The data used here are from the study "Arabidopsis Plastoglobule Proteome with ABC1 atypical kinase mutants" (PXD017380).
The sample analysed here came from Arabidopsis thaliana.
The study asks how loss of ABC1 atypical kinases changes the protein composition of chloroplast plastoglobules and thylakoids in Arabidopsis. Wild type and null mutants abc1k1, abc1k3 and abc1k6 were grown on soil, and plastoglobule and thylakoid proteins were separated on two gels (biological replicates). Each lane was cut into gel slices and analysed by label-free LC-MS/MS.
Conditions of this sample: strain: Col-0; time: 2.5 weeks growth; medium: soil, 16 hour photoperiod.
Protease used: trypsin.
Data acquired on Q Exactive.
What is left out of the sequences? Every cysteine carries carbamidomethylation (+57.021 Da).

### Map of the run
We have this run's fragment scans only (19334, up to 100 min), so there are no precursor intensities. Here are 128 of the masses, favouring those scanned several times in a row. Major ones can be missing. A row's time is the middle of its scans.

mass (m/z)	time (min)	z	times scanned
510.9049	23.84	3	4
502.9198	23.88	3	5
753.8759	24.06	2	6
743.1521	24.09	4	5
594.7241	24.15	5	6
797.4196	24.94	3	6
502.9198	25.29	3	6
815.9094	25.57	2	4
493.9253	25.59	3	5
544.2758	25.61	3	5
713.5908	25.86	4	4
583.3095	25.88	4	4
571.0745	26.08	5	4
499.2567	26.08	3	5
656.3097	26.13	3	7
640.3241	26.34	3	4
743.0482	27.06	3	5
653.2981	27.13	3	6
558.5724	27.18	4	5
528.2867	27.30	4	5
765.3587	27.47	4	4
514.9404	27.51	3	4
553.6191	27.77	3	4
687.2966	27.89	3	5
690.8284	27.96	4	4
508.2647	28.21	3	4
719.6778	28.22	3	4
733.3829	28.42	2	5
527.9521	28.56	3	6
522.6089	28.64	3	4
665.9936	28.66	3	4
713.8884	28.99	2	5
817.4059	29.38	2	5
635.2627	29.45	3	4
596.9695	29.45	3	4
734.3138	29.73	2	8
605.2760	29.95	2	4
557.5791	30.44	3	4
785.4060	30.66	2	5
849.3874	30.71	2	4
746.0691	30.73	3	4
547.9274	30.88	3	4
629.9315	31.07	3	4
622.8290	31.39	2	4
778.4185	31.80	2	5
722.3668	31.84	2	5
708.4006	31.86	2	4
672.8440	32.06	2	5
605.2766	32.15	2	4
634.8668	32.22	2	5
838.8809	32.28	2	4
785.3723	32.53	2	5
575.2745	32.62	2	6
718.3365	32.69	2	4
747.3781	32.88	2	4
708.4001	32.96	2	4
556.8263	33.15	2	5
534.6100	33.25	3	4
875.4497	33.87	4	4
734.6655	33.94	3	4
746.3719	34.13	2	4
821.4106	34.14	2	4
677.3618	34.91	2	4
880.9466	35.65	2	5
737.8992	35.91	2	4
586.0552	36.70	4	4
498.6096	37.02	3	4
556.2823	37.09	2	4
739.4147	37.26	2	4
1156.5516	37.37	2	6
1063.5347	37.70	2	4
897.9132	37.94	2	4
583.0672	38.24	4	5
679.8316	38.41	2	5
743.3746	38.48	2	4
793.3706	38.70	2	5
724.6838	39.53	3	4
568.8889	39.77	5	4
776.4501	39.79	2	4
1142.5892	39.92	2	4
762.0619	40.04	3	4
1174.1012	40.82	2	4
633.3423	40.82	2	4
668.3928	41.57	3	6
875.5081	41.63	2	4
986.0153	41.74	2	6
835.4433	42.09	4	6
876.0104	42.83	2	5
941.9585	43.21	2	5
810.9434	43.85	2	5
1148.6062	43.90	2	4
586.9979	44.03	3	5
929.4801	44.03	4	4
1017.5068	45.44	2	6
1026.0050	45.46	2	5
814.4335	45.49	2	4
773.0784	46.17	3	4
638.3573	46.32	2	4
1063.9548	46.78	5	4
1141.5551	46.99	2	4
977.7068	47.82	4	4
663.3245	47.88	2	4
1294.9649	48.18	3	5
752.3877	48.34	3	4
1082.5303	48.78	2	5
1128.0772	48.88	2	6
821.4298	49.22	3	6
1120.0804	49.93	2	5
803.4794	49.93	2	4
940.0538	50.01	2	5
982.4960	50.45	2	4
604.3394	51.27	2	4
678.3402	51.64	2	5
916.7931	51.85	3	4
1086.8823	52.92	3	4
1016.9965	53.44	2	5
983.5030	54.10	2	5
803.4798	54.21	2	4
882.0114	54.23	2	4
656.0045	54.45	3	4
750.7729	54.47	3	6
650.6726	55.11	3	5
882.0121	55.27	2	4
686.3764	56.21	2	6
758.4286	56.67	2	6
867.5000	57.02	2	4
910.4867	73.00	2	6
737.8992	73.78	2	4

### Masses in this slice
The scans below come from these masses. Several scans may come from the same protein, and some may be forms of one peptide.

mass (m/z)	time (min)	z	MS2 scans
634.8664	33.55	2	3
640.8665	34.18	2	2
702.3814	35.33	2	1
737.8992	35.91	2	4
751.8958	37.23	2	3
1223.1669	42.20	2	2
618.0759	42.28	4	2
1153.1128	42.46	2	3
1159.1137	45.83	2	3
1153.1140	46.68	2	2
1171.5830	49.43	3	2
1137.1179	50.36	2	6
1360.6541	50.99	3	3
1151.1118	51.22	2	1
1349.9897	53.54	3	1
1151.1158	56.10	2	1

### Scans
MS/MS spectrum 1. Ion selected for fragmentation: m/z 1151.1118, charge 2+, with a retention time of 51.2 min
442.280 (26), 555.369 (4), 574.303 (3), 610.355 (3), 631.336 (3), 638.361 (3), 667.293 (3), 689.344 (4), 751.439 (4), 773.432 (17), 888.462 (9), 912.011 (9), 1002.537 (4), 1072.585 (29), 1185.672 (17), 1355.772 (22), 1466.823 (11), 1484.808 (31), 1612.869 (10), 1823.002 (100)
Call: SVYEPLQT[Formyl]GLIAIDSMIPIGR (prob. 90%)
Source protein: ATP synthase subunit alpha, chloroplastic (atpA, P56757)
Marked peaks:
1823.002,y17
1484.808,y14
1072.585,y10
442.280,y4
1355.772,y13
1185.672,y11
773.432,y7
1466.823,y14-H2O
1612.869,y15
912.011,y17^2
888.462,y8
689.344,b6
555.369,y5

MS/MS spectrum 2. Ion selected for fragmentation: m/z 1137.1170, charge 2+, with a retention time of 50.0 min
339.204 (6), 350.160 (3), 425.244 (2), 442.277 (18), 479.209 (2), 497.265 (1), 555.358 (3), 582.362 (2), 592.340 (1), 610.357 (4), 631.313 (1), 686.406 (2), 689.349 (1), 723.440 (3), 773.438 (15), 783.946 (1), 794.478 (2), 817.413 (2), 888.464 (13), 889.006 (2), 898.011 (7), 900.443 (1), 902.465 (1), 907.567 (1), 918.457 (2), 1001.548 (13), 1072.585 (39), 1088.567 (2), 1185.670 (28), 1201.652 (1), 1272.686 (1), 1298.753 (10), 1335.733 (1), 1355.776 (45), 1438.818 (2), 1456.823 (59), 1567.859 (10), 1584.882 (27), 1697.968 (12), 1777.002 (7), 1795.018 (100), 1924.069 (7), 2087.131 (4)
Against scan 1, this peptide measures about 27.99 Da lighter. Recurring here: that scan's b6, y4, y5, y7, y8, y10, y11 and y13. Moved by the same mass, divided by the ion's charge: that scan's y14 to 1456.823, y15 to 1584.882, y17 to 1795.018, y17^2 to 898.011.
Call: SVYEPLQTGLIAIDSMIPIGR (prob. 99%)
Source protein: ATP synthase subunit alpha, chloroplastic (atpA, P56757)
Marked peaks:
1795.018,y17
1456.823,y14
1355.776,y13
1072.585,y10
1185.670,y11
1584.882,y15
442.277,y4
773.438,y7
1001.548,y9
888.464,y8
1697.968,y16
1298.753,y12
1567.859,y15-NH3
898.011,y17^2
1777.002,y17-H2O
1924.069,y18
339.204,internal PLQ
610.357,internal PLQTGL
2087.131,y19
555.358,y5
1088.567,b10
479.209,b4
889.006,y17-H2O^2
1438.818,y14-H2O
686.406,y6
817.413,b7
918.457,b8
1272.686,b12
1201.652,b11
689.349,b6
783.946,y15-H2O^2
900.443,b8-H2O

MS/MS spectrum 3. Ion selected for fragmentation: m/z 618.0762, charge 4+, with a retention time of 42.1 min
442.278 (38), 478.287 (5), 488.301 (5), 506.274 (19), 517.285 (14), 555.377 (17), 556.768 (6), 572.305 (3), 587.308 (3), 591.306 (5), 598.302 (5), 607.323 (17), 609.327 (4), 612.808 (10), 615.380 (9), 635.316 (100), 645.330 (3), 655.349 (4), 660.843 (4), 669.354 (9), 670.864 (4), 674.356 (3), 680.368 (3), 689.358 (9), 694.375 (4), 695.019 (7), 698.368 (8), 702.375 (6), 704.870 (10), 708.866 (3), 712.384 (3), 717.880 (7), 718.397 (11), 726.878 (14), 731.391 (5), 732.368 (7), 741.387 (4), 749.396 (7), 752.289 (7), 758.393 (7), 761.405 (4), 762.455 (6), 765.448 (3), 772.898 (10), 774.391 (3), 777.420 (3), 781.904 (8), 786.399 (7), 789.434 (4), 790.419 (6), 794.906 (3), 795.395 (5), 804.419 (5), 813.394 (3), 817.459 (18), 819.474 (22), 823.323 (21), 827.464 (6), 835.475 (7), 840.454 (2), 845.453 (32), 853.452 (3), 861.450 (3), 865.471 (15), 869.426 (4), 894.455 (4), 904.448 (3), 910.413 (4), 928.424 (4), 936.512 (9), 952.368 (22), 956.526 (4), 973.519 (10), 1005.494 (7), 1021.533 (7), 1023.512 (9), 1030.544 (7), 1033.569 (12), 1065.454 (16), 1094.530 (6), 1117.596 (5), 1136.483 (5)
Call: RSVYEPLQTGLIAIDSM[Oxidation]IPIGR and an aluminium ion in place of three protons (+23.958 Da), position not fixed by the fragments (prob. 40%)
Source protein: ATP synthase subunit alpha, chloroplastic (atpA, P56757), if the peptide is right
Marked peaks:
635.316,b5
442.278,y4
845.453,b7
506.274,b4
817.459,a7
607.323,a5
973.519,b8
689.358,y13-H2O^2
698.368,y13^2
1005.494,b18-H2O^2
732.368,b6
1094.530,y10-H2O
556.768,y10^2
789.434,y7
910.413,y8-H2O
928.424,y8
670.864,b12-NH3^2

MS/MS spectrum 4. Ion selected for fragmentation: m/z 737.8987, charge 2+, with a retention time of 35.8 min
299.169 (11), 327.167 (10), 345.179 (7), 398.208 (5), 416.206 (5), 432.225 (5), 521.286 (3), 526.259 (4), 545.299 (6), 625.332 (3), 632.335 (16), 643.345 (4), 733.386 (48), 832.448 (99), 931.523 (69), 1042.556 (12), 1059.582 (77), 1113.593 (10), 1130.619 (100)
Call: ASSVAQVVTSLQER (prob. 99%)
Source protein: ATP synthase subunit alpha, chloroplastic (atpA, P56757)
Marked peaks:
1130.619,y10
832.448,y7
1059.582,y9
931.523,y8
733.386,y6
632.335,y5
1042.556,y9-NH3
1113.593,y10-NH3
327.167,b4-H2O
345.179,b4
545.299,y4
398.208,b5-H2O
432.225,y3
416.206,b5
643.345,b7
526.259,b6-H2O
521.286,y9-H2O^2
625.332,b7-H2O

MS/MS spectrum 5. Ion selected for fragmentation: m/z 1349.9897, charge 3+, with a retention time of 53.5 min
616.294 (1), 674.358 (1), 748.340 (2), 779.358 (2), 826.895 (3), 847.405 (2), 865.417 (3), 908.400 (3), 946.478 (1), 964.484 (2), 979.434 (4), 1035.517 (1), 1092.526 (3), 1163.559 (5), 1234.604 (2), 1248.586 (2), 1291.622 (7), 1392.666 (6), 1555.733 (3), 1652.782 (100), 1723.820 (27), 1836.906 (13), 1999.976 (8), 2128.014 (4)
Call: GAMEYTIVVAETADSPATLQYLAPYTGAALAEYFMYR (prob. 99%)
Source protein: ATP synthase subunit alpha, chloroplastic (atpA, P56757)
Marked peaks:
1652.782,y14
1723.820,y15
1836.906,y16
1999.976,y17
1291.622,y11
1392.666,y12
1163.559,y9
2128.014,y18
979.434,y7
1092.526,y8
826.895,y14^2
1555.733,y13
908.400,y6
865.417,b8
748.340,b7-H2O
779.358,y5
1234.604,y10
847.405,b8-H2O
964.484,b9
946.478,b9-H2O
616.294,y4
674.358,internal PATLQY
1035.517,b10

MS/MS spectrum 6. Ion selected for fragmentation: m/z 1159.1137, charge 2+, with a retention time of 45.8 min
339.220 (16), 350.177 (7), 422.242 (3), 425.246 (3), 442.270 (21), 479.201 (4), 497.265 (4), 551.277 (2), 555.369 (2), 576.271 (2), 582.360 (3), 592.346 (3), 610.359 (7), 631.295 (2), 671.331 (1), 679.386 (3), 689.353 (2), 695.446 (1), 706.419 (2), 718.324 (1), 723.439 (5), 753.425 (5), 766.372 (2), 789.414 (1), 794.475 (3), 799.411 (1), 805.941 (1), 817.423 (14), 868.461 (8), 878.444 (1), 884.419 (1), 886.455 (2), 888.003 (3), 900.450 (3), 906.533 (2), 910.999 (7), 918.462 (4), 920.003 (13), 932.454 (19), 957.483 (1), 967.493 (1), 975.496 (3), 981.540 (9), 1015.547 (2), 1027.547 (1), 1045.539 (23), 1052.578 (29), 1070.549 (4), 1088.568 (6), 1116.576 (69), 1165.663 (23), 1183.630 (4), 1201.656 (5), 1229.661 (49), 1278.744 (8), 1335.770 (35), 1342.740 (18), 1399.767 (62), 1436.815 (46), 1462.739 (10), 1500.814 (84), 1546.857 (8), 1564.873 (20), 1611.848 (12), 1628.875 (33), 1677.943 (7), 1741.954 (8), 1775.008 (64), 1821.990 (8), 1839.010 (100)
Against scan 1, the neutral mass is about 16.00 Da heavier. Shared peaks include that scan's b6 and y5. Shifted by that mass, divided by the ion's charge: scan 1's y15 to 1628.875, y17 to 1839.010, y17^2 to 920.003.
Call: SVYEPLQTGLIAIDS[Formyl]M[Oxidation]IPIGR (prob. 90%)
Source protein: ATP synthase subunit alpha, chloroplastic (atpA, P56757)
Marked peaks:
1839.010,y17
1500.814,b14
1116.576,y10
1775.008,y17-CH4SO
1399.767,y13
1229.661,y11
1436.815,y14-CH4SO
1335.770,y13-CH4SO
1628.875,y15
1052.578,y10-CH4SO
1045.539,y9
1165.663,y11-CH4SO
1564.873,y15-CH4SO
932.454,y8
1342.740,y12
817.423,b7
920.003,y17^2
1611.848,y15-NH3
981.540,y9-CH4SO
1741.954,y16
1821.990,y17-NH3
1278.744,y12-CH4SO
868.461,y8-CH4SO
350.177,b3
610.359,internal PLQTGL
910.999,y17-H2O^2
1088.568,b10
753.425,y7-CH4SO
1201.656,b11
1183.630,b11-H2O
918.462,b8
1070.549,b10-H2O
975.496,b9
425.246,y4-NH3
900.450,b8-H2O
689.353,b6
555.369,y5
576.271,b5
671.331,b6-H2O
957.483,b9-H2O
789.414,a7
805.941,y15-H2O^2
799.411,b7-H2O

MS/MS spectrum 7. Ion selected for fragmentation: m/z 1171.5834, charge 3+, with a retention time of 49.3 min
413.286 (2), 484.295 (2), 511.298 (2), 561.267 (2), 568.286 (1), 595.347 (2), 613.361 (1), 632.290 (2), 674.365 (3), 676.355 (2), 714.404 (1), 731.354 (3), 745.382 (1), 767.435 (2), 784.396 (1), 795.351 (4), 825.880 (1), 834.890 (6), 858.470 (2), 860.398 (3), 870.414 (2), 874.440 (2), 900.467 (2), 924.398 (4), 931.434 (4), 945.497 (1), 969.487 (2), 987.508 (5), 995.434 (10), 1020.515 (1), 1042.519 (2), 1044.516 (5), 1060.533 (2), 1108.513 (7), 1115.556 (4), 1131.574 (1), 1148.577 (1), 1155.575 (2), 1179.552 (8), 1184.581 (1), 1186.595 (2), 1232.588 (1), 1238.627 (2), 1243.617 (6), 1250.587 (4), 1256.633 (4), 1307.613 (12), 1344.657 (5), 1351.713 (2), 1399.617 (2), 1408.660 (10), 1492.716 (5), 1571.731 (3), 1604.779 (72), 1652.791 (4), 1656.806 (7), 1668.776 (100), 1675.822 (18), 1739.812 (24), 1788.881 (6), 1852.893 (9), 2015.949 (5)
Call: TIVVAETADSPATLQYLAPYTGAALAEYFM[Oxidation]YR (prob. 99%)
Source protein: ATP synthase subunit alpha, chloroplastic (atpA, P56757)
Marked peaks:
1668.776,y14
1604.779,y14-CH4SO
1739.812,y15
1675.822,y15-CH4SO
1307.613,y11
995.434,y7
1408.660,y12
1852.893,y16
1179.552,y9
1108.513,y8
834.890,y14^2
1243.617,y11-CH4SO
2015.949,y17
1044.516,y8-CH4SO
1344.657,y12-CH4SO
987.508,b10
924.398,y6
1115.556,y9-CH4SO
795.351,y5
1250.587,y10
931.434,y7-CH4SO
1256.633,b13
1571.731,y13
860.398,y6-CH4SO
731.354,y5-CH4SO
632.290,y4
1238.627,b13-H2O
1186.595,y10-CH4SO
969.487,b10-H2O
900.467,b9
767.435,b8-H2O
870.414,y15^2
561.267,internal PYTGAA
1351.713,b14-H2O
595.347,b6-H2O
613.361,b6
568.286,y4-CH4SO
825.880,y14-H2O^2
714.404,b7
1232.588,y10-H2O

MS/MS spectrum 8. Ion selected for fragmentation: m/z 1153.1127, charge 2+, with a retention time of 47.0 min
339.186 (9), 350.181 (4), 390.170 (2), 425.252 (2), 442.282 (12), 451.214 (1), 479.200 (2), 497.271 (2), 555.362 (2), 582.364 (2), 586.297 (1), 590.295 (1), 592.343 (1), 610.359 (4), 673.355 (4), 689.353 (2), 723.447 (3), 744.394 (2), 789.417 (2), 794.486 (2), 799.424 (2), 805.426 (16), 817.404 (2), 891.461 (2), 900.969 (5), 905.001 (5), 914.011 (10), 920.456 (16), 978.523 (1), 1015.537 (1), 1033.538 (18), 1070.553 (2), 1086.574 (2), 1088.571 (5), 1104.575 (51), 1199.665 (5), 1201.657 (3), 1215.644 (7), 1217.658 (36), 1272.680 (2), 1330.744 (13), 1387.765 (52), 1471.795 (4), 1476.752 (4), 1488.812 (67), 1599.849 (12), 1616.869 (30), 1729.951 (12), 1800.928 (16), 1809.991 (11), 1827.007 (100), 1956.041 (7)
Relative to scan 2, this peptide measures about 31.99 Da heavier. The peaks in common include that scan's b6, b7, b10, b11, b12, y4 and y5. Moved by the same mass: scan 2's y7 to 805.426, y8 to 920.456, y9 to 1033.538, y10 to 1104.575, y11 to 1217.658.
Call: SVYEPLQTGLIAIDSM[Dioxidation]IPIGR (prob. 90%)
Source protein: ATP synthase subunit alpha, chloroplastic (atpA, P56757)
Marked peaks:
1827.007,y17
1488.812,y14
1387.765,y13
1104.575,y10
1217.658,y11
1616.869,y15
1033.538,y9
920.456,y8
805.426,y7
1330.744,y12
1599.849,y15-NH3
442.282,y4
1729.951,y16
1809.991,y17-NH3
914.011,y17^2
1956.041,y18
905.001,y17-H2O^2
1088.571,b10
610.359,internal PLQTGL
1471.795,y14-NH3
1201.657,b11
390.170,internal YEP
1070.553,b10-H2O
817.404,b7
497.271,internal PLQTG
425.252,y4-NH3
555.362,y5
689.353,b6
789.417,a7
1272.680,b12
1086.574,y10-H2O
978.523,y18^2
1015.537,y9-H2O

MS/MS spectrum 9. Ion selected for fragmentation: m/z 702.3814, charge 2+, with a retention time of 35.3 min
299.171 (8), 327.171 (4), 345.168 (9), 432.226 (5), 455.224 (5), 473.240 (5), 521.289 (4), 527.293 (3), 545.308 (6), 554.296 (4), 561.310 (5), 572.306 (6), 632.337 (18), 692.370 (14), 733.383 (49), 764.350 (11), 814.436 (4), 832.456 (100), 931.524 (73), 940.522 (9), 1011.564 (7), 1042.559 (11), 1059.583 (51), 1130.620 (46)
Compared with scan 4, the neutral mass is about 71.03 Da lighter. Shared peaks include that scan's y3, y4, y5, y6, y7, y8, y9 and y10. Shifted by that mass: scan 4's b7 to 572.306 (b6 here).
Call: SSVAQVVTSLQER (prob. 99%)
Source protein: ATP synthase subunit alpha, chloroplastic (atpA, P56757)
Marked peaks:
832.456,y7
931.524,y8
1059.583,y9
733.383,y6
1130.620,y10
632.337,y5
1042.559,y9-NH3
299.171,internal VAQ
572.306,b6
545.308,y4
473.240,b5
432.226,y3
455.224,b5-H2O
554.296,b6-H2O
327.171,b4-H2O
521.289,y9-H2O^2
527.293,y4-H2O

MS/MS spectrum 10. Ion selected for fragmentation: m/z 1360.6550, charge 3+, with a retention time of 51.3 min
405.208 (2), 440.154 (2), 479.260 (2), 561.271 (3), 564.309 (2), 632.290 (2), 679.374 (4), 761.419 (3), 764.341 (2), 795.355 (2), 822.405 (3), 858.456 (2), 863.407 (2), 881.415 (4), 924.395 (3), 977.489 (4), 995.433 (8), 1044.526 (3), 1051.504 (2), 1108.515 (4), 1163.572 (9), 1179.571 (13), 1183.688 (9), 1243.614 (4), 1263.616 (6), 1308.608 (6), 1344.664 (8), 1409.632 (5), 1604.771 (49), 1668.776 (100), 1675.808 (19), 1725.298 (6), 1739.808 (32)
Against scan 7, this peptide measures about 567.21 Da heavier. The peaks in common include that scan's y4, y5, y6, y7, y8, y9, y14 and y15.
Call: GAM[Oxidation]EYTIVVAETADSPATLQYLAPYTGAALAEYFM[Oxidation]YR (prob. 90%)
Source protein: ATP synthase subunit alpha, chloroplastic (atpA, P56757)
Marked peaks:
1668.776,y14
1604.771,y14-CH4SO
1739.808,y15
1675.808,y15-CH4SO
1179.571,y9
1344.664,y12-CH4SO
995.433,y7
1263.616,y22^2
881.415,b8
1243.614,y11-CH4SO
1108.515,y8
924.395,y6
1044.526,y8-CH4SO
561.271,internal PYTGAA
632.290,y4
863.407,b8-H2O
1051.504,b10
795.355,y5
764.341,b7-H2O

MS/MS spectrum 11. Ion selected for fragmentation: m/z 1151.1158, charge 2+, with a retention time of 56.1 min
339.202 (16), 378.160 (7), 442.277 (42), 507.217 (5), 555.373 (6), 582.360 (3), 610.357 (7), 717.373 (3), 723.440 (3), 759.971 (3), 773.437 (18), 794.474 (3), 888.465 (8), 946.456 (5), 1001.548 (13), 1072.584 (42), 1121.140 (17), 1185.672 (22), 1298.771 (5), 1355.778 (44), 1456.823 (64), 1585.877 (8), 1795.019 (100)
Call: [Formyl]-SVYEPLQTGLIAIDSMIPIGR (prob. 50%); S[Formyl]VYEPLQTGLIAIDSMIPIGR (prob. 40%)
The doubt is over which residue is modified.
Source protein: ATP synthase subunit alpha, chloroplastic (atpA, P56757)
Marked peaks (top candidate):
1795.019,y17
1456.823,y14
1355.778,y13
1072.584,y10
442.277,y4
1185.672,y11
773.437,y7
339.202,internal PLQ
1001.548,y9
888.465,y8
610.357,internal PLQTGL
946.456,b8

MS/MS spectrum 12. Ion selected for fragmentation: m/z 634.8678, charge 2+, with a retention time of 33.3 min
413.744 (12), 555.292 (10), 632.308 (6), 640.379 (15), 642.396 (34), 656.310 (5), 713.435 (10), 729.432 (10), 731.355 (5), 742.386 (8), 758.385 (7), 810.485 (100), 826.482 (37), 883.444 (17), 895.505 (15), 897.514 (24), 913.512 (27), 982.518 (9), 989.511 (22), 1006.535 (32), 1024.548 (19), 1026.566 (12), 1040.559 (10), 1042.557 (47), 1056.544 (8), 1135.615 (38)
Call: LIESP[Oxidation]APGIISR (prob. 30%); LIESPAP[Oxidation]GIISR (prob. 10%)
The doubt is over which residue is modified.
Source protein: ATP synthase subunit alpha, chloroplastic (atpA, P56757), if the peptide is right
Marked peaks (top candidate):
1042.557,y10
826.482,y8
642.396,y6
913.512,y9
1024.548,y10-H2O
895.505,y9-H2O
413.744,y8^2
713.435,y7

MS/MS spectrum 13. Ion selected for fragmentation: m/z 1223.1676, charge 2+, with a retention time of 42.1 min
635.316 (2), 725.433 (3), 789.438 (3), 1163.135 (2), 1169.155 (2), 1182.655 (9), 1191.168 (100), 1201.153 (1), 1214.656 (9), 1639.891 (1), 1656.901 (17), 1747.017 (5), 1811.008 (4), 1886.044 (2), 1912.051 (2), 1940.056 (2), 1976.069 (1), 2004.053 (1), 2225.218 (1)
Call: RSVYEPLQTGLIAIDSM[Oxidation]IPIGR (prob. 60%)
Source protein: ATP synthase subunit alpha, chloroplastic (atpA, P56757), if the peptide is right
Marked peaks:
1191.168,p-CH4SO^2
1656.901,b15
1214.656,p-NH3^2
1747.017,y17-CH4SO
1811.008,y17
725.433,y7-CH4SO
789.438,y7
1940.056,y18
635.316,b5
2225.218,y21-CH4SO
2004.053,b18
1976.069,a18

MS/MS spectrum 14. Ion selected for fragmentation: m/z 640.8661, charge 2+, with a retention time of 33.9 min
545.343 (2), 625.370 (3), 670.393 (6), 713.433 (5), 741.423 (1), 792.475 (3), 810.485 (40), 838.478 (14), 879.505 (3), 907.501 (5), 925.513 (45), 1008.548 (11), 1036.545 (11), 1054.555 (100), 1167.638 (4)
Call: LIES[Formyl]PAPGIISR (prob. 90%)
Source protein: ATP synthase subunit alpha, chloroplastic (atpA, P56757)
Marked peaks:
1054.555,y10
925.513,y9
810.485,y8
1036.545,y10-H2O
907.501,y9-H2O
713.433,y7
1167.638,y11
625.370,y6-NH3
792.475,y8-H2O
545.343,y5

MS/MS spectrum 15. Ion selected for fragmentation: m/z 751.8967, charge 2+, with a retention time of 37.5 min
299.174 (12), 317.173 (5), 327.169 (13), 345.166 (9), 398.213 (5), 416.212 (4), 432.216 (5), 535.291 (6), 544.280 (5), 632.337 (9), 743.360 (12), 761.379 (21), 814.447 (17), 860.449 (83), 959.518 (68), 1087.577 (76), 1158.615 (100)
Compared with scan 4, this peptide measures about 28.00 Da heavier. The peaks in common include scan 4's b5 and y5. Shifted by that mass: scan 4's y6 to 761.379, y7 to 860.449, y8 to 959.518, y9 to 1087.577, y10 to 1158.615.
Call: ASSVAQVVT[Formyl]SLQER (prob. 80%); ASSVAQVVTS[Formyl]LQER (prob. 10%)
The doubt is over which residue is modified.
Source protein: ATP synthase subunit alpha, chloroplastic (atpA, P56757)
Marked peaks (top candidate):
1158.615,y10
860.449,y7
1087.577,y9
959.518,y8
761.379,y6
327.169,b4-H2O
299.174,internal VAQ
632.337,y5
535.291,y9-H2O^2
416.212,b5

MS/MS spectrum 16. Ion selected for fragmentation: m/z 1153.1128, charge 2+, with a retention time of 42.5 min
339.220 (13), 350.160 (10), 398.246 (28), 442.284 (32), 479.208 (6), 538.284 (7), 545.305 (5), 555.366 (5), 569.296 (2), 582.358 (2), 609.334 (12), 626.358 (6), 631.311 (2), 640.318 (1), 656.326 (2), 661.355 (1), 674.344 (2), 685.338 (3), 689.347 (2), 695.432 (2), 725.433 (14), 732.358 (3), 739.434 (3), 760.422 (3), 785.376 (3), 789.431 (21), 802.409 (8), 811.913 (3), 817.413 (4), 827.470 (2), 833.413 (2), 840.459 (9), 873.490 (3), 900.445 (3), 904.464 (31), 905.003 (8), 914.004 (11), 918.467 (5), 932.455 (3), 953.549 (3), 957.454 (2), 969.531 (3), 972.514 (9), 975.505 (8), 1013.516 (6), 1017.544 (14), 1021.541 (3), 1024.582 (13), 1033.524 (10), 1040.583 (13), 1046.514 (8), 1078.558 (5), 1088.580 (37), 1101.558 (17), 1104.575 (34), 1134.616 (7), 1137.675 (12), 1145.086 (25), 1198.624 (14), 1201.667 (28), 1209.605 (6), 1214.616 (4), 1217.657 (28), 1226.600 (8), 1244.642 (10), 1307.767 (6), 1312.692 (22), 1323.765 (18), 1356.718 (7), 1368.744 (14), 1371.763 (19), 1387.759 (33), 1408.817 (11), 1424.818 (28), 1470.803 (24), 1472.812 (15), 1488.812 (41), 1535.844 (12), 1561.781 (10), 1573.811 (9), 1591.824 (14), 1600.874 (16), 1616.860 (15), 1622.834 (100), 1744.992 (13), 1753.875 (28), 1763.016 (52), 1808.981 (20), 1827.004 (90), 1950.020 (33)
Call: none found

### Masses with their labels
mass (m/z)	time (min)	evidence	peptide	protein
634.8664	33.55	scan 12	LIESP[Oxidation]APGIISR (only a guess)	atpA, if the peptide is right
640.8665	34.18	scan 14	LIES[Formyl]PAPGIISR	atpA
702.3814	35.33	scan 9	SSVAQVVTSLQER	atpA
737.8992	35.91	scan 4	ASSVAQVVTSLQER	atpA
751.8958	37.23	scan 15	ASSVAQVVT[Formyl]SLQER (site uncertain)	atpA
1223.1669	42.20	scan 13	RSVYEPLQTGLIAIDSM[Oxidation]IPIGR (uncertain)	atpA, if the peptide is right
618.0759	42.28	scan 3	RSVYEPLQTGLIAIDSM[Oxidation]IPIGR and an aluminium ion in place of three protons (+23.958 Da), position not fixed by the fragments (only a guess)	atpA, if the peptide is right
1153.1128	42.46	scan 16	unlabelled	-
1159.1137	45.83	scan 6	SVYEPLQTGLIAIDS[Formyl]M[Oxidation]IPIGR	atpA
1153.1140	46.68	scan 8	SVYEPLQTGLIAIDSM[Dioxidation]IPIGR	atpA
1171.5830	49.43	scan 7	TIVVAETADSPATLQYLAPYTGAALAEYFM[Oxidation]YR	atpA
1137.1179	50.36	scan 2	SVYEPLQTGLIAIDSMIPIGR	atpA
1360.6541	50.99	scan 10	GAM[Oxidation]EYTIVVAETADSPATLQYLAPYTGAALAEYFM[Oxidation]YR	atpA
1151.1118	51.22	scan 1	SVYEPLQT[Formyl]GLIAIDSMIPIGR	atpA
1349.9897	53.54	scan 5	GAMEYTIVVAETADSPATLQYLAPYTGAALAEYFMYR	atpA
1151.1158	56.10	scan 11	[Formyl]-SVYEPLQTGLIAIDSMIPIGR (site uncertain)	atpA

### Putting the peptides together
- Scans 1, 2, 4, 5, 6, 7, 8, 9, 10, 11, 14 and 15: 6 peptides of ATP synthase subunit alpha, chloroplastic (atpA, P56757). These scans cover residues 129-140, 142-162 and 203-253 of its 507 residues. Scans 3, 12 and 13 may belong here too.